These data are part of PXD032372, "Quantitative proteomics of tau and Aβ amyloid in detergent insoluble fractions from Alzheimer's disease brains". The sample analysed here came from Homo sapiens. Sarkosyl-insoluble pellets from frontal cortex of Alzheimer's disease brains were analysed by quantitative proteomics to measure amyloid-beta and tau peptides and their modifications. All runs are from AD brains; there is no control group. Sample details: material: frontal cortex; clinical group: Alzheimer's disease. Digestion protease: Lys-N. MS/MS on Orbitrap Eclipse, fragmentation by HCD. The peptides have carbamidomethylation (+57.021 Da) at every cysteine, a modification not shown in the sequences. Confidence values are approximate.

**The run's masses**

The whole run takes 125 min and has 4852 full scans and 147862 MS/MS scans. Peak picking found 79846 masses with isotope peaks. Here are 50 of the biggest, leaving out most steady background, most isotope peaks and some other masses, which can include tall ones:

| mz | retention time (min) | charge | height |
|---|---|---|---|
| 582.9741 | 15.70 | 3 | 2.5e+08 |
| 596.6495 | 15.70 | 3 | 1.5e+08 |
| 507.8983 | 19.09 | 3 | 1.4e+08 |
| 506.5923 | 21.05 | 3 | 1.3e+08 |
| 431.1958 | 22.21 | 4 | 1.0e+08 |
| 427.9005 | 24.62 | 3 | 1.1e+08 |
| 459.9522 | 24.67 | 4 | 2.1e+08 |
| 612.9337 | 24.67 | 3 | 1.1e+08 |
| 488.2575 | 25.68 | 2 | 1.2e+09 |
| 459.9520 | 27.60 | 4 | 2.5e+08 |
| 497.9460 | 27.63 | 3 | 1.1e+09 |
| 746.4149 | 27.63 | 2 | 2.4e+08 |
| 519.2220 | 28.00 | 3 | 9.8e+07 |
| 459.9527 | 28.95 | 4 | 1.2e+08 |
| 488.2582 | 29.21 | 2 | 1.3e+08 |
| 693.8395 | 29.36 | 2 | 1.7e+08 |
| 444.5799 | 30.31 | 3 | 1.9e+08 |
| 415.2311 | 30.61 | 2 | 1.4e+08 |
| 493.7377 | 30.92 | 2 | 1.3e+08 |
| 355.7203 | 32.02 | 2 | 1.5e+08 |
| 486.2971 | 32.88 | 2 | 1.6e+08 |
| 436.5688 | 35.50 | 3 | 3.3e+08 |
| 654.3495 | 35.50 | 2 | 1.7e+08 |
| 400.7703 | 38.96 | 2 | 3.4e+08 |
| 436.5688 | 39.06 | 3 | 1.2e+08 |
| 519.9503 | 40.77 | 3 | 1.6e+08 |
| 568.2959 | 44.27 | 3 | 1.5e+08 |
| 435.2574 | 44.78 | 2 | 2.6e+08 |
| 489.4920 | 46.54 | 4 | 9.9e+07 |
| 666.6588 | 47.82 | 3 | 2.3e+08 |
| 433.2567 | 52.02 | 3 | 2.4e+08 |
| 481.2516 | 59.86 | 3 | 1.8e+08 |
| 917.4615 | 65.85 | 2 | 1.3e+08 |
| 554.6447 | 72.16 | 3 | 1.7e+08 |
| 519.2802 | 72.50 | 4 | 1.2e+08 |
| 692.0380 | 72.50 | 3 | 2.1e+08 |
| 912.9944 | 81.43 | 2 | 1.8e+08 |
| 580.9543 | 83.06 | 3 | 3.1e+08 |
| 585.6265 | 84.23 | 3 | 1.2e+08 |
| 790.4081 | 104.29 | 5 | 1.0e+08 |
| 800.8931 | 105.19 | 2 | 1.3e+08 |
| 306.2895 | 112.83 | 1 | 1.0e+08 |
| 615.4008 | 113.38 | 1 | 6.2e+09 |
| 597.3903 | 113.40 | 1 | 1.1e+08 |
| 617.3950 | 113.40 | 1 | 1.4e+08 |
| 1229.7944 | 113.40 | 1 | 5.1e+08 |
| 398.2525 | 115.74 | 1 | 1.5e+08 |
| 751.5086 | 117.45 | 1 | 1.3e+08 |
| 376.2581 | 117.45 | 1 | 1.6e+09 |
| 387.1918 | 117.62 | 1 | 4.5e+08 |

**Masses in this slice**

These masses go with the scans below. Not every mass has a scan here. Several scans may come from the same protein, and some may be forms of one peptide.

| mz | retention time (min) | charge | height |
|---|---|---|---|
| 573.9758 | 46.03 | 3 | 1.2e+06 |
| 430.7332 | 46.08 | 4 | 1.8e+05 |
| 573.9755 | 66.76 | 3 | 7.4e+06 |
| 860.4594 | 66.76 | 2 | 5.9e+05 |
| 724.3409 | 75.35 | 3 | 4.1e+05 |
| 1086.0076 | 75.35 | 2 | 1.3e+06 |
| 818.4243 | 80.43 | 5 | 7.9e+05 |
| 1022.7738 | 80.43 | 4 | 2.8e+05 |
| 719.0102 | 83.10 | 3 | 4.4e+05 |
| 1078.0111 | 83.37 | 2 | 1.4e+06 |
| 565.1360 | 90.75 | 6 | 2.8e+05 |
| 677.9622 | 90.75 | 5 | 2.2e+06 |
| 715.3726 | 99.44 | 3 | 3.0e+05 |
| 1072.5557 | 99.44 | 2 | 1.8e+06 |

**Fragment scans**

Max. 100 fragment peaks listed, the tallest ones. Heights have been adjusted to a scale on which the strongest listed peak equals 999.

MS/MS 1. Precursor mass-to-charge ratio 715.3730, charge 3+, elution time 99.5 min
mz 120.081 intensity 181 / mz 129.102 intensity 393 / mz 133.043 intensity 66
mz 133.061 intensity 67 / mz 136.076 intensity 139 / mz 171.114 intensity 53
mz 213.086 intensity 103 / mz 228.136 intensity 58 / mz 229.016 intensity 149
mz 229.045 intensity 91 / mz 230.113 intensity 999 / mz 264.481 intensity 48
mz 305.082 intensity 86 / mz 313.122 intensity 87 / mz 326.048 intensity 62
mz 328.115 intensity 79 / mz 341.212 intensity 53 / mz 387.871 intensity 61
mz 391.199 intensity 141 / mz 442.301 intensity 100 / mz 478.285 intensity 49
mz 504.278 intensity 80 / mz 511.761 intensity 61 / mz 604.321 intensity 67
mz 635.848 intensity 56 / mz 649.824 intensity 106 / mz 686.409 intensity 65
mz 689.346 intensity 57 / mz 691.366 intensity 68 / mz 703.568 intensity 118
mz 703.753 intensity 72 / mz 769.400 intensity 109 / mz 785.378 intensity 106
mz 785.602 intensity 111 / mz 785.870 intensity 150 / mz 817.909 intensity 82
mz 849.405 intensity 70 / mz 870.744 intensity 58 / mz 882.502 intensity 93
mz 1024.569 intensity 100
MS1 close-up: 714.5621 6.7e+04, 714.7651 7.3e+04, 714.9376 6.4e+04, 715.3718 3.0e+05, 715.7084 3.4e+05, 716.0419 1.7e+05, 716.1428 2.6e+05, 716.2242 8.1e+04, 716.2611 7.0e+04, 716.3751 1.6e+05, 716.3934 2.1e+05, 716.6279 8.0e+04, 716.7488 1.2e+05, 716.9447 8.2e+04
Annotation: y2 = 230.113; int YLN = 391.199; immonium Y = 136.076; b7 = 769.400; b12^2+ = 649.824; y2-NH3 = 213.086; b10 = 1024.569; b4 = 442.301; b8 = 882.502; b10-NH3^2+ = 504.278; int PDD = 328.115; y1 = 133.061; immonium C(cam) = 133.043
Leading candidate: KLTVPDDIAANCIYLNIPN (confidence 90%)
From: N(G),N(G)-dimethylarginine dimethylaminohydrolase 1 (DDAH1, O94760)

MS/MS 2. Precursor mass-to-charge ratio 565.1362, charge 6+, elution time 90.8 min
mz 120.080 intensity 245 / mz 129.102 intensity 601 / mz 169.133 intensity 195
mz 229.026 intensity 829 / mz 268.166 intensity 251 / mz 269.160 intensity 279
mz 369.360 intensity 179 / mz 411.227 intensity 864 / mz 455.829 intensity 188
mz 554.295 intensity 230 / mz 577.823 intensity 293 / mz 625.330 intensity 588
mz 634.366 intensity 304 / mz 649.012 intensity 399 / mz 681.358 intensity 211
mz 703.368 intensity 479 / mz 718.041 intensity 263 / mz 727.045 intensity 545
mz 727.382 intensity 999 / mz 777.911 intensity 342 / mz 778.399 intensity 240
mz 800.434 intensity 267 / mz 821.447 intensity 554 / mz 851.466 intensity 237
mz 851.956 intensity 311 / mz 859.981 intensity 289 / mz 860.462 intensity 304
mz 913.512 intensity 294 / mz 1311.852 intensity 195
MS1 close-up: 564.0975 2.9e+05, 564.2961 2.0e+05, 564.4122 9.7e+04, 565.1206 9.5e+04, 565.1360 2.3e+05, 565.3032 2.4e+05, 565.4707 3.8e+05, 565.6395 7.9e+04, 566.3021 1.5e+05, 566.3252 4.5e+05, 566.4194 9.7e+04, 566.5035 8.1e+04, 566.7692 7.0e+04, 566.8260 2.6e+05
Annotation: b19^3+ iso1 = 727.382; y8^2+ = 411.227; y6 = 625.330; y8 = 821.447; b19^3+ = 727.045; b18^3+ = 703.368; b17^3+ = 649.012; b14^2+ = 777.911; b11^2+ = 634.366; b10^2+ = 577.823; y2 = 269.160; int PVA = 268.166; immonium F = 120.080; b15^2+ = 851.466; y5 = 554.295
Leading candidate: KRTNQRGAEILADTFKDYAVSTVPVADGLHL (confidence 90%)
From: N(G),N(G)-dimethylarginine dimethylaminohydrolase 1 (DDAH1, O94760)

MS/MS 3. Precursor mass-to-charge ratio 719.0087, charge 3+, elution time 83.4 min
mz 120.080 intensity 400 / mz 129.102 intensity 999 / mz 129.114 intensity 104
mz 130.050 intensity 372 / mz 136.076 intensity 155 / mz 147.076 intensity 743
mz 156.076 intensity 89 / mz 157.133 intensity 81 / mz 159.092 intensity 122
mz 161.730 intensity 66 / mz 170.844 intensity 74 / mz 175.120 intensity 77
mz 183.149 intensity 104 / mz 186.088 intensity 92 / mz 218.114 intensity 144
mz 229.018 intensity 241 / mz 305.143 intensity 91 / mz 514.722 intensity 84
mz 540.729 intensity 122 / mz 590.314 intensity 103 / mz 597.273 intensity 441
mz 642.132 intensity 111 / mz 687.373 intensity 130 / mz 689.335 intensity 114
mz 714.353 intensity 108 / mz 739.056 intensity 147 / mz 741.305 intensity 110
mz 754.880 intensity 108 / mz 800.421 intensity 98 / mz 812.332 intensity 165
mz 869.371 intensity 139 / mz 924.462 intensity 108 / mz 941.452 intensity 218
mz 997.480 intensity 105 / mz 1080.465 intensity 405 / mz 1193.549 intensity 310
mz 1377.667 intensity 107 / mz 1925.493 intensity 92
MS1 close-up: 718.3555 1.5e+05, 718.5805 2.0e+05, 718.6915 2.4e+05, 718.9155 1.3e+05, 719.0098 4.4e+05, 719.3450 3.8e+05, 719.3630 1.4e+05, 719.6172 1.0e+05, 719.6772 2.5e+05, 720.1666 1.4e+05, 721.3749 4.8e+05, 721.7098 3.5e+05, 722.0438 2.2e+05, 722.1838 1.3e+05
Annotation: y1 = 147.076; b11^2+ = 597.273; b10 = 1080.465; immonium F = 120.080; y1-NH3 = 130.050; b11 = 1193.549; b7 = 812.332; y2 = 218.114; b8 = 869.371; b10^2+ = 540.729; b13^2+ = 689.335; b6 = 741.305; b13 = 1377.667; y3 = 305.143
Leading candidate: KSFCSMAGPNLIAIGSSESAQ (confidence 90%)
From: N(G),N(G)-dimethylarginine dimethylaminohydrolase 1 (DDAH1, O94760)

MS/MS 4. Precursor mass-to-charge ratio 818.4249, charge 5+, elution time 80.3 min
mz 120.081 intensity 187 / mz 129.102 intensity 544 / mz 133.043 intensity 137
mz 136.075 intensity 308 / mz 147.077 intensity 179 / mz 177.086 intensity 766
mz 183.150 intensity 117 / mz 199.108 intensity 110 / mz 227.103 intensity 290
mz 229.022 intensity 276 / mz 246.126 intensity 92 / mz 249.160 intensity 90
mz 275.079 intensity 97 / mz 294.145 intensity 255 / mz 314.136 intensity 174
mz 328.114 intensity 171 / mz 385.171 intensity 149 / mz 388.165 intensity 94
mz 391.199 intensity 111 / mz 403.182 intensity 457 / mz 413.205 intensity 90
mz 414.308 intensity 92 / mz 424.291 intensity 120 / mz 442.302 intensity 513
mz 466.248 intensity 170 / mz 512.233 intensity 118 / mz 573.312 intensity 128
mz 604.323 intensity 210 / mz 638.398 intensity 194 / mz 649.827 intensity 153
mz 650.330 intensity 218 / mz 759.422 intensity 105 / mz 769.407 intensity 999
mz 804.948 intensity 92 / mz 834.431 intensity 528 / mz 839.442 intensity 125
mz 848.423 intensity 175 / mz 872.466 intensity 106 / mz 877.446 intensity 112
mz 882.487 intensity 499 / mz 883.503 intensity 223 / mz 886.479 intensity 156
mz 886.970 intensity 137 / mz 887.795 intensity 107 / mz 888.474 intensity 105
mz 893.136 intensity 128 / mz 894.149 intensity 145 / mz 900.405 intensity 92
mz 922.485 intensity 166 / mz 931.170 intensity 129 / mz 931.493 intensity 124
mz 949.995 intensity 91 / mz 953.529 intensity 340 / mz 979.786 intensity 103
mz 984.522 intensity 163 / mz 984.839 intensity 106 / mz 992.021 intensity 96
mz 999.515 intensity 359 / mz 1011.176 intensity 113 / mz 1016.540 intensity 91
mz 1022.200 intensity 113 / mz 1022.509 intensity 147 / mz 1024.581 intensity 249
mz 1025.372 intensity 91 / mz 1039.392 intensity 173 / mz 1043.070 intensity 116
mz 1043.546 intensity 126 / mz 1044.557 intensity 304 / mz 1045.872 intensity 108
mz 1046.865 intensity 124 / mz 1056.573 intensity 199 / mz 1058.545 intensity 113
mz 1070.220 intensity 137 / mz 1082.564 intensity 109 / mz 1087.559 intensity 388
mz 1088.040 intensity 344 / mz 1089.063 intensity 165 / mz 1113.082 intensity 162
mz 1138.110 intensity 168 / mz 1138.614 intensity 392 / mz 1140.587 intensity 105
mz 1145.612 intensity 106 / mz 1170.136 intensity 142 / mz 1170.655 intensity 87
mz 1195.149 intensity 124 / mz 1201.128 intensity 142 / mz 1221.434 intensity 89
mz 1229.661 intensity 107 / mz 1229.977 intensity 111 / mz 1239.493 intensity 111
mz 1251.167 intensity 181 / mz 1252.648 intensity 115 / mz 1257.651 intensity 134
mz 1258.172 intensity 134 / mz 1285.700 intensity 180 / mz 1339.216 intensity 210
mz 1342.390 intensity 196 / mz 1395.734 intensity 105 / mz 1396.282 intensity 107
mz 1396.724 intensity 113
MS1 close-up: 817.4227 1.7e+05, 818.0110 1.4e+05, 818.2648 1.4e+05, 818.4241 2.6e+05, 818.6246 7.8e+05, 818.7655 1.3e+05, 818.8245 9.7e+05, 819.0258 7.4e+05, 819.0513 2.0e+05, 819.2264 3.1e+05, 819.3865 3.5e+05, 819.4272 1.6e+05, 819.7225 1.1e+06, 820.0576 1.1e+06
Relative to scan 1, this peptide measures about 1943.99 Da heavier. Recurring here: that scan's b4, b7, b8, b10 and b12^2+.
Annotation: b7 = 769.407; y2 = 177.086; b4 = 442.302; b8 = 882.487; y4 = 403.182; b11 = 1138.614; y19^2+ = 1087.559; b9 = 953.529; immonium Y = 136.075; b10 = 1024.581; b12^2+ iso1 = 650.330; y23^2+ = 1339.216; b28^3+ = 1056.573; int PES = 314.136; int PDD = 328.114; b12^2+ = 649.827; y4-H2O = 385.171; y21^2+ = 1201.128; immonium C(cam) = 133.043; y22^2+ = 1257.651; y23^3+ = 893.136; b4-H2O = 424.291; int PDDIA = 512.233; y26^3+ = 1022.200; int YLN = 391.199; y27^3+ = 1045.872; y24^2+ = 1395.734; int NCI = 388.165; a4 = 414.308; int TVPD = 413.205
Leading candidate: KLTVPDDIAANCIYLNIPNKGHVLLHRTPEEYPESA (confidence 90%)
From: N(G),N(G)-dimethylarginine dimethylaminohydrolase 1 (DDAH1, O94760)

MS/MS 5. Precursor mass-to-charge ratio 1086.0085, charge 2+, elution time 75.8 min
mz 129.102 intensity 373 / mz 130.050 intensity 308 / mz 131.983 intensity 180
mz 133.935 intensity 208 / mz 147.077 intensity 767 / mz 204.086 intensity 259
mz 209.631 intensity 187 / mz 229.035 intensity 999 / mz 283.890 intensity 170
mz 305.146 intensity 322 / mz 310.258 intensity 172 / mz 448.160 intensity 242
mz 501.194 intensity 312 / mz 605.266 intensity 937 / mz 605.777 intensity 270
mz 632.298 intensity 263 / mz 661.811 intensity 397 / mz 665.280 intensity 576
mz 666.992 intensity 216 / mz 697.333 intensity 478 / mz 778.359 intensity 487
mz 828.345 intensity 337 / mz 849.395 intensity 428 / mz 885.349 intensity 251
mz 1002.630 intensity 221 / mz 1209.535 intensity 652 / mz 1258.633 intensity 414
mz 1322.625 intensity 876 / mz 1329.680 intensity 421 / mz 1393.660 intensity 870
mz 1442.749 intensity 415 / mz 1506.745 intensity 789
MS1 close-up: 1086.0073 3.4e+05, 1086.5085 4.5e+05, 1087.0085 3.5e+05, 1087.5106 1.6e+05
Compared with scan 3, this peptide measures about 16.00 Da heavier. Recurring here: that scan's y1 and y3. Moved by the same mass, divided by the ion's charge: scan 3's b7 to 828.345, b11 to 1209.535, b13 to 1393.660, b13^2+ to 697.333.
Annotation: b12 = 1322.625; b13 = 1393.660; b14 = 1506.745; y1 = 147.077; b11 = 1209.535; y7 = 665.280; y8 = 778.359; b13^2+ = 697.333; y9 = 849.395; b14-CH4SO = 1442.749; b12-CH4SO = 1258.633; b12^2+ = 661.811; b7 = 828.345; y3 = 305.146; y1-NH3 = 130.050
Leading candidate: KSFCSM(+15.99)AGPNLIAIGSSESAQ (confidence 90%)
From: N(G),N(G)-dimethylarginine dimethylaminohydrolase 1 (DDAH1, O94760)

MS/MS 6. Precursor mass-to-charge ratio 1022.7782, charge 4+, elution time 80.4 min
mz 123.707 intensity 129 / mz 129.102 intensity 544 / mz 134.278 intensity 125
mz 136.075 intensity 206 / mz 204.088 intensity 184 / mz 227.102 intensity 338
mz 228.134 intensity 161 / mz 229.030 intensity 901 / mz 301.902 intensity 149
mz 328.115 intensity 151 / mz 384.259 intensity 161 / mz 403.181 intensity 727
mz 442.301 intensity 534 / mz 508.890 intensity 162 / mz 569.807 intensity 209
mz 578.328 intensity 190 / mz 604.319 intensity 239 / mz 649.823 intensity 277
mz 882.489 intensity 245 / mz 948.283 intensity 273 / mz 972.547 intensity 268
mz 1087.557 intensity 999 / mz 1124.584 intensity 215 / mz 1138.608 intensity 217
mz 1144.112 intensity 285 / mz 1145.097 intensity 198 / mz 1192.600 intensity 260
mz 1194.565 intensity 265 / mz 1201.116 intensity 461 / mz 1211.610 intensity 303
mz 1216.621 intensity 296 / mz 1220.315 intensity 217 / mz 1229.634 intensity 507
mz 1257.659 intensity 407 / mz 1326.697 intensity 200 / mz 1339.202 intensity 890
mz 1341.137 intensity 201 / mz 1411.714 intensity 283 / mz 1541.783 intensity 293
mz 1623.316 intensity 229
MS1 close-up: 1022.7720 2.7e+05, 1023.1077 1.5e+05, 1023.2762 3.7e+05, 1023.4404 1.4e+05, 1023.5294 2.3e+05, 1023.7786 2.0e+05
Same neutral mass as scan 4, at another charge and at about the same time. Recurring here: that scan's b8, b11, b12^2+, y4, y19^2+, y21^2+, y22^2+ and y23^2+.
Annotation: y19^2+ = 1087.557; y23^2+ = 1339.202; y4 = 403.181; b4 = 442.301; y21^2+ = 1201.116; y22^2+ = 1257.659; int PE = 227.102; b13 = 1411.714; b12^2+ = 649.823; y21-NH3^2+ = 1192.600; b8 = 882.489; b11 = 1138.608; b11^2+ = 569.807; immonium Y = 136.075; int LN = 228.134; int PDD = 328.115
Leading candidate: KLTVPDDIAANCIYLNIPNKGHVLLHRTPEEYPESA (confidence 90%)
From: N(G),N(G)-dimethylarginine dimethylaminohydrolase 1 (DDAH1, O94760)

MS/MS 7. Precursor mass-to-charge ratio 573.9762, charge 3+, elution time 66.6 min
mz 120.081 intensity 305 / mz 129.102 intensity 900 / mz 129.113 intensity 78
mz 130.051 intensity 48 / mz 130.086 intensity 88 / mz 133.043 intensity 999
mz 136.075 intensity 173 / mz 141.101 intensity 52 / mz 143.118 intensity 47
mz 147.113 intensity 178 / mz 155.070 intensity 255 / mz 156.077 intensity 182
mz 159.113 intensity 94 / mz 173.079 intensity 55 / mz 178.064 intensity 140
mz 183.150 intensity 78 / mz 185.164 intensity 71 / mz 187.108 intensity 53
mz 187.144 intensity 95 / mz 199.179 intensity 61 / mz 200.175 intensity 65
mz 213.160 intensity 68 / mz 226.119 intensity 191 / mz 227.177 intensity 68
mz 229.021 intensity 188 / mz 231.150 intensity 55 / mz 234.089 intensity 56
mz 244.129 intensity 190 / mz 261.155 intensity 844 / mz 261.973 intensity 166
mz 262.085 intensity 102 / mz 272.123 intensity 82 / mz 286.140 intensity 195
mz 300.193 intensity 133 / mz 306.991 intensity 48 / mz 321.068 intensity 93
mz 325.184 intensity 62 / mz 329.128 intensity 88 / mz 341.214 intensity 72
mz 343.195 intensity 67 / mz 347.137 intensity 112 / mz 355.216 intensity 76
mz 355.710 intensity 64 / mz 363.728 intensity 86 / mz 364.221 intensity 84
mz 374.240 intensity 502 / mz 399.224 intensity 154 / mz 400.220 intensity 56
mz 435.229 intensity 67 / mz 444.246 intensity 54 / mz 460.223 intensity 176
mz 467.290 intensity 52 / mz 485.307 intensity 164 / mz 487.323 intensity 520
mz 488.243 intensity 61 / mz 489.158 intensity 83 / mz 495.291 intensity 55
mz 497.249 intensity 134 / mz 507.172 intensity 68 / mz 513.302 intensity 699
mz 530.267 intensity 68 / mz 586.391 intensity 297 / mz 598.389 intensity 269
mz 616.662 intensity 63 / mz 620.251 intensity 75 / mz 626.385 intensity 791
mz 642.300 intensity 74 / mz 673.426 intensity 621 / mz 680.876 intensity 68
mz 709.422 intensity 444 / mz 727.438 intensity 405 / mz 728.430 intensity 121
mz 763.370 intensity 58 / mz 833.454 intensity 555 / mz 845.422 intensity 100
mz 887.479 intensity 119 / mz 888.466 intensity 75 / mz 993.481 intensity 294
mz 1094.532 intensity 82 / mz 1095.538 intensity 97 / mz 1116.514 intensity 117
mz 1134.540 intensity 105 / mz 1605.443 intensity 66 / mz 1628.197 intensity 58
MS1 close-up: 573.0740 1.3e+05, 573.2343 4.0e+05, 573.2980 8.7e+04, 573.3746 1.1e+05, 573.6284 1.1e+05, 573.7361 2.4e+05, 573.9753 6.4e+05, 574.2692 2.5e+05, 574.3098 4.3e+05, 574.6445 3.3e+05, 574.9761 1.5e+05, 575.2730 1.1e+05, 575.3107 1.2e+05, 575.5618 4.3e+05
Annotation: immonium C(cam) = 133.043; y1-H2O = 129.102; y2 = 261.155; b6 = 626.385; b5 = 513.302; y6 = 673.426; y7 = 833.454; y4 = 487.323; y3 = 374.240; b7-H2O = 709.422; b7 = 727.438; y5 = 586.391; y8 = 993.481; a6 = 598.389; int DGL = 286.140; y2-NH3 = 244.129; y1 = 147.113; int CSVL = 460.223; a5 = 485.307; int DGLL = 399.224; y8^2+ = 497.249; int SVL = 300.193; b8 = 887.479; b10-H2O = 1116.514; int CSV = 347.137; b10 = 1134.540; int TC = 262.085; y9 iso1 = 1095.538; int SV-CO = 159.113; int CC = 321.068; int CSV-H2O = 329.128; y1-NH3 = 130.086; b7^2+ = 364.221; y9 = 1094.532; int VDG = 272.123; b7-H2O^2+ = 355.216; int VL-CO = 185.164; int CCSV = 507.172; int VL = 213.160; int LL = 227.177; b8-H2O^2+ = 435.229; b3 = 343.195; a2 = 200.175; b7-NH3^2+ = 355.710; b3-H2O = 325.184; y8-H2O^2+ = 488.243; int LL-CO = 199.179; int TC-CO = 234.089; b4 = 400.220; b5-H2O = 495.291; int SV = 187.108
Leading candidate: KVDGLLTCCSVLINK (confidence 99%)
From: N(G),N(G)-dimethylarginine dimethylaminohydrolase 1 (DDAH1, O94760)

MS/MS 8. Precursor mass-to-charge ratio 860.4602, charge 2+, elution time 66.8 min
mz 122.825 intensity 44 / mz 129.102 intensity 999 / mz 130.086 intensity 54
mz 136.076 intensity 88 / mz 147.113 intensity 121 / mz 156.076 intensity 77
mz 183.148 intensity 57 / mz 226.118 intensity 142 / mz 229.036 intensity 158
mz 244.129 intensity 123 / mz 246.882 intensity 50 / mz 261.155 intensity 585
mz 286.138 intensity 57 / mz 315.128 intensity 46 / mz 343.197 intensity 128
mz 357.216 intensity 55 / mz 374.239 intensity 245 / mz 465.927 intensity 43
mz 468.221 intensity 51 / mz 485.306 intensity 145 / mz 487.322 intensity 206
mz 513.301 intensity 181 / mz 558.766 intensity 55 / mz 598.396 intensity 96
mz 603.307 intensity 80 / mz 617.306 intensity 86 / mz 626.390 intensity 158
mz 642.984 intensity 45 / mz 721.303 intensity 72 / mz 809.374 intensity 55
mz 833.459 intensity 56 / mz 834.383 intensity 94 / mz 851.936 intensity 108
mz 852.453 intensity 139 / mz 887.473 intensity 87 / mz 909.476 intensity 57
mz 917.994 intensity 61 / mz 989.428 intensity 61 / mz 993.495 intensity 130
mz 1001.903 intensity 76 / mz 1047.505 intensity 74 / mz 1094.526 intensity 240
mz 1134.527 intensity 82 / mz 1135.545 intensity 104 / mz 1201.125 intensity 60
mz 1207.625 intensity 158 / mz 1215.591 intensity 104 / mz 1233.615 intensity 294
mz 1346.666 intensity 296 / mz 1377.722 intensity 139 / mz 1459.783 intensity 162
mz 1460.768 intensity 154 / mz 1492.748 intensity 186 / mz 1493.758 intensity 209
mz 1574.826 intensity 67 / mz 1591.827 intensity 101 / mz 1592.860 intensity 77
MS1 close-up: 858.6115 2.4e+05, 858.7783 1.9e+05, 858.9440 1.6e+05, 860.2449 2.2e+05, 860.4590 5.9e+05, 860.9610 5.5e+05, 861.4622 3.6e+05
The same neutral mass as scan 7, in a different charge state and at about the same time. The peaks in common include that scan's b10, y1, y2, y3, y4, y7, y8 and y9.
Annotation: y1-H2O = 129.102; y2 = 261.155; b12 = 1346.666; b11 = 1233.615; y3 = 374.239; y9 = 1094.526; y13 iso1 = 1493.758; y4 = 487.322; y13 = 1492.748; b5 = 513.301; b13 = 1459.783; b6 = 626.390; y10 = 1207.625; a5 = 485.306; y12 = 1377.722; y8 = 993.495; b3 = 343.197; y2-NH3 = 244.129; y1 = 147.113; prec-NH3^2+ = 851.936; b11-H2O = 1215.591; y14 = 1591.827; a6 = 598.396; b8 = 887.473; b11^2+ = 617.306; b10 = 1134.527; b9 = 1047.505; int DGL = 286.138; y7 = 833.459; y3-NH3 = 357.216; b10-H2O^2+ = 558.766; y1-NH3 = 130.086
Leading candidate: KVDGLLTCCSVLINK (confidence 99%)
From: N(G),N(G)-dimethylarginine dimethylaminohydrolase 1 (DDAH1, O94760)

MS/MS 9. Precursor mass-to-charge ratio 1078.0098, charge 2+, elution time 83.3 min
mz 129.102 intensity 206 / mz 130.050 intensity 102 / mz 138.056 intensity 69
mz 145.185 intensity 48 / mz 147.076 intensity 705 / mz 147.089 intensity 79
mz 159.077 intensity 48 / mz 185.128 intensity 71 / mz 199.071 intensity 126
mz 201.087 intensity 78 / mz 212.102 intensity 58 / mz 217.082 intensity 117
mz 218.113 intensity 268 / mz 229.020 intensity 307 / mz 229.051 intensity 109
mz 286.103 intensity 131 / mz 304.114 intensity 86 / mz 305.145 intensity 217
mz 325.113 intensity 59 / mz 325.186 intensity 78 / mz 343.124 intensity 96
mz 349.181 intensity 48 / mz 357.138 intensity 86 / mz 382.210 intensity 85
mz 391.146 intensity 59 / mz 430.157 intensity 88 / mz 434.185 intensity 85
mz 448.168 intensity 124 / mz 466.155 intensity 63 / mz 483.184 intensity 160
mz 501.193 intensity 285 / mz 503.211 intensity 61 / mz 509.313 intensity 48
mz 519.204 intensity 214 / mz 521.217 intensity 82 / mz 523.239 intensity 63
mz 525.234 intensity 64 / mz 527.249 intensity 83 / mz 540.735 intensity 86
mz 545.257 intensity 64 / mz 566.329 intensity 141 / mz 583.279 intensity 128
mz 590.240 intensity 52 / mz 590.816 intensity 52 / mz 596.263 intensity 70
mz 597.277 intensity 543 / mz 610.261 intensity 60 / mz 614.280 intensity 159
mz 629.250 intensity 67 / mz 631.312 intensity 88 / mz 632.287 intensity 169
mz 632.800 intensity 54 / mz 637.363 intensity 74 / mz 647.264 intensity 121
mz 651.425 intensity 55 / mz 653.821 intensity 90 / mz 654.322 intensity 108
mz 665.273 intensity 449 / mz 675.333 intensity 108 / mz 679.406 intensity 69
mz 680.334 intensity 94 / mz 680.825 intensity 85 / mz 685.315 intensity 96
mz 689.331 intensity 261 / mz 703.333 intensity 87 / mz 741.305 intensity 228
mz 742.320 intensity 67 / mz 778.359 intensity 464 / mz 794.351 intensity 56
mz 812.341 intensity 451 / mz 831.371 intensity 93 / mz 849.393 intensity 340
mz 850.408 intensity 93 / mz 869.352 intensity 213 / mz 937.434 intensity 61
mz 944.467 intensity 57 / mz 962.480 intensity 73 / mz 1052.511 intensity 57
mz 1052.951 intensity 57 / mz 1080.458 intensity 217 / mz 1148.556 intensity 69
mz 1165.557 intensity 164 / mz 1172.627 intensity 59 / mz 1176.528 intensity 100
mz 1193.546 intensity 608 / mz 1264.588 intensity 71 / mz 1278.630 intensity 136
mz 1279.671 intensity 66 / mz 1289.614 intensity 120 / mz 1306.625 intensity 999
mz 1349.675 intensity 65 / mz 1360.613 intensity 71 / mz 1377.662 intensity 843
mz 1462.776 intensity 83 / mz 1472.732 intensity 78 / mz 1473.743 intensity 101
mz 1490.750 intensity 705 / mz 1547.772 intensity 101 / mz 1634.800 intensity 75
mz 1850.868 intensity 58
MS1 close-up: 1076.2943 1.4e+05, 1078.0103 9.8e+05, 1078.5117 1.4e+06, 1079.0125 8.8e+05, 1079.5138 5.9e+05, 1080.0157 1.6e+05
Same neutral mass as scan 3, at another charge and at about the same time. Shared peaks include scan 3's b10^2+, b11, b11^2+, b13, b13^2+, y1, y2 and y3.
Annotation: b12 = 1306.625; b13 = 1377.662; b14 = 1490.750; y1 = 147.076; b11 = 1193.546; b11^2+ = 597.277; y8 = 778.359; b7 = 812.341; y7 = 665.273; y9 = 849.393; y2 = 218.113; b13^2+ = 689.331; b6 = 741.305; b10 = 1080.458; y3 = 305.145; b8 = 869.352; a12 = 1278.630; int SSE-H2O = 286.103; int SE-H2O = 199.071; y7-H2O = 647.264; b12-NH3 = 1289.614; int SE = 217.082; b12^2+ iso1 = 654.322; y1-NH3 = 130.050; b15 = 1547.772; b14-H2O iso1 = 1473.743; b11-NH3 = 1176.528; b13-H2O^2+ = 680.334; y9-H2O = 831.371; b12^2+ = 653.821; b10^2+ = 540.735; int SSE = 304.114; y4 = 434.185; b13-NH3^2+ = 680.825; int GPNL = 382.210; y5 = 521.217; y2-NH3 = 201.087; b14-H2O = 1472.732; int PNL = 325.186; b16 = 1634.800; y10 = 962.480; int IA = 185.128; a13 = 1349.675; b4 = 523.239; y5-H2O = 503.211; b5 = 610.261; int SSES = 391.146; b18 = 1850.868; int PN = 212.102; y10-H2O = 944.467; y6-H2O = 590.240; int SA = 159.077
Leading candidate: KSFCSMAGPNLIAIGSSESAQ (confidence 99%)
From: N(G),N(G)-dimethylarginine dimethylaminohydrolase 1 (DDAH1, O94760)

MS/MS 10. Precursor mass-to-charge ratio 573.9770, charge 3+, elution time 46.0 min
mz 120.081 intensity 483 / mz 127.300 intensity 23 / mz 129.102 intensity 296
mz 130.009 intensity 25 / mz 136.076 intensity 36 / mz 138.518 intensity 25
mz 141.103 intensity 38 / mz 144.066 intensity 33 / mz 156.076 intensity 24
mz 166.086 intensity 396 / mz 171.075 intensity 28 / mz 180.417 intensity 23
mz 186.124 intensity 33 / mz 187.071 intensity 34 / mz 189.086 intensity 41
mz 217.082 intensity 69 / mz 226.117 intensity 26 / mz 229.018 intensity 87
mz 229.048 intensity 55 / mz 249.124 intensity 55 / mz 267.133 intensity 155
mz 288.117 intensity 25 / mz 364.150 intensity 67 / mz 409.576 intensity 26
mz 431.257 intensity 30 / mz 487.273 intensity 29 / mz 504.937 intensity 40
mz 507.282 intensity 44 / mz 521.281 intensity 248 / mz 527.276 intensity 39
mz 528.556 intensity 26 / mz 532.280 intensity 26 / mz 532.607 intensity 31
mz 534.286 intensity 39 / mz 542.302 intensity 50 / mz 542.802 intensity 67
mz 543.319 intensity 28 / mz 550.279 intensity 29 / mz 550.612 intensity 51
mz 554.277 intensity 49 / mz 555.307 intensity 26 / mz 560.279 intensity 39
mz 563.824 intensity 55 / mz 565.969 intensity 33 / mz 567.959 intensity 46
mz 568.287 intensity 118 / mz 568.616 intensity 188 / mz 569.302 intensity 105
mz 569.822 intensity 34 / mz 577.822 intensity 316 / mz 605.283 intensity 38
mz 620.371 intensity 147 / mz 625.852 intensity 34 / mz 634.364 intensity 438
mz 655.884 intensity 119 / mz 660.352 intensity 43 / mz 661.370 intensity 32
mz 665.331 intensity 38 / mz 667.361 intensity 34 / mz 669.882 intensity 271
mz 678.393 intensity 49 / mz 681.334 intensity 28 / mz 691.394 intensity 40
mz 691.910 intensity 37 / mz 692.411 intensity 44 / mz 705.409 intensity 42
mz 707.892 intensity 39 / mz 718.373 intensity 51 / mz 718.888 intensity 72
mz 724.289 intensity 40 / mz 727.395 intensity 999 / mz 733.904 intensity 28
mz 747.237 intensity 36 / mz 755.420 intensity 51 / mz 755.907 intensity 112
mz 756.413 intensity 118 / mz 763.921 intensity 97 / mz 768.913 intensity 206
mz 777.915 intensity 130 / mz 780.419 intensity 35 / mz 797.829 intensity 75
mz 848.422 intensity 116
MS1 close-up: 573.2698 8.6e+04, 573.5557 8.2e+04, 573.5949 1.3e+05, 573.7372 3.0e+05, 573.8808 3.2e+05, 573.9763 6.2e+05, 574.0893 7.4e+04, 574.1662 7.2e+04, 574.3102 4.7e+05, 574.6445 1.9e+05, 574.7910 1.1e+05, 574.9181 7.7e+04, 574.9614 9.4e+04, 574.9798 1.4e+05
Compared with scan 2, the neutral mass is about 1665.86 Da lighter. Recurring here: scan 2's b10^2+, b11^2+ and b14^2+.
Annotation: b13^2+ = 727.395; immonium F = 120.081; b11^2+ = 634.364; y1 = 166.086; b10^2+ = 577.822; b12^2+ = 669.882; b9^2+ = 521.281; b14-H2O^2+ = 768.913; y2 = 267.133; b14^2+ = 777.915; b13-NH3^2+ = 718.888; int DT = 217.082; y3-H2O = 364.150; y2-H2O = 249.124; int DT-CO = 189.086; int AD = 187.071; b11-NH3^2+ = 625.852; b12-NH3^2+ = 661.370; int ADT = 288.117
Leading candidate: KRTNQRGAEILADTF (confidence 99%)
From: N(G),N(G)-dimethylarginine dimethylaminohydrolase 1 (DDAH1, O94760)

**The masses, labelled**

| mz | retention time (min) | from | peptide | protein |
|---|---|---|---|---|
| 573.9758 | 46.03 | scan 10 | KRTNQRGAEILADTF | DDAH1 |
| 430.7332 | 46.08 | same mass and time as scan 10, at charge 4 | KRTNQRGAEILADTF | DDAH1 |
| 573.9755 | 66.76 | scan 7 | KVDGLLTCCSVLINK | DDAH1 |
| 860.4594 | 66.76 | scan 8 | KVDGLLTCCSVLINK | DDAH1 |
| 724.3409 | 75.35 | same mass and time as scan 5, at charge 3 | KSFCSM(+15.99)AGPNLIAIGSSESAQ | DDAH1 |
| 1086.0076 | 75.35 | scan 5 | KSFCSM(+15.99)AGPNLIAIGSSESAQ | DDAH1 |
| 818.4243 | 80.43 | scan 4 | KLTVPDDIAANCIYLNIPNKGHVLLHRTPEEYPESA | DDAH1 |
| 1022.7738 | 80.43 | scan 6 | KLTVPDDIAANCIYLNIPNKGHVLLHRTPEEYPESA | DDAH1 |
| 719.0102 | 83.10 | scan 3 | KSFCSMAGPNLIAIGSSESAQ | DDAH1 |
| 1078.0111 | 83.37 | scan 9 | KSFCSMAGPNLIAIGSSESAQ | DDAH1 |
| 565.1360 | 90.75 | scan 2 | KRTNQRGAEILADTFKDYAVSTVPVADGLHL | DDAH1 |
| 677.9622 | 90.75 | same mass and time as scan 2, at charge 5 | KRTNQRGAEILADTFKDYAVSTVPVADGLHL | DDAH1 |
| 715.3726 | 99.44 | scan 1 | KLTVPDDIAANCIYLNIPN | DDAH1 |
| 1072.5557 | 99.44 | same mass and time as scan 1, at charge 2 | KLTVPDDIAANCIYLNIPN | DDAH1 |

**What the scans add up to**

- Scans 1, 2, 3, 4, 5, 6, 7, 8, 9 and 10: 6 peptides of N(G),N(G)-dimethylarginine dimethylaminohydrolase 1 (DDAH1, O94760). These scans cover residues 144-195, 211-246 and 267-281 of its 285 residues.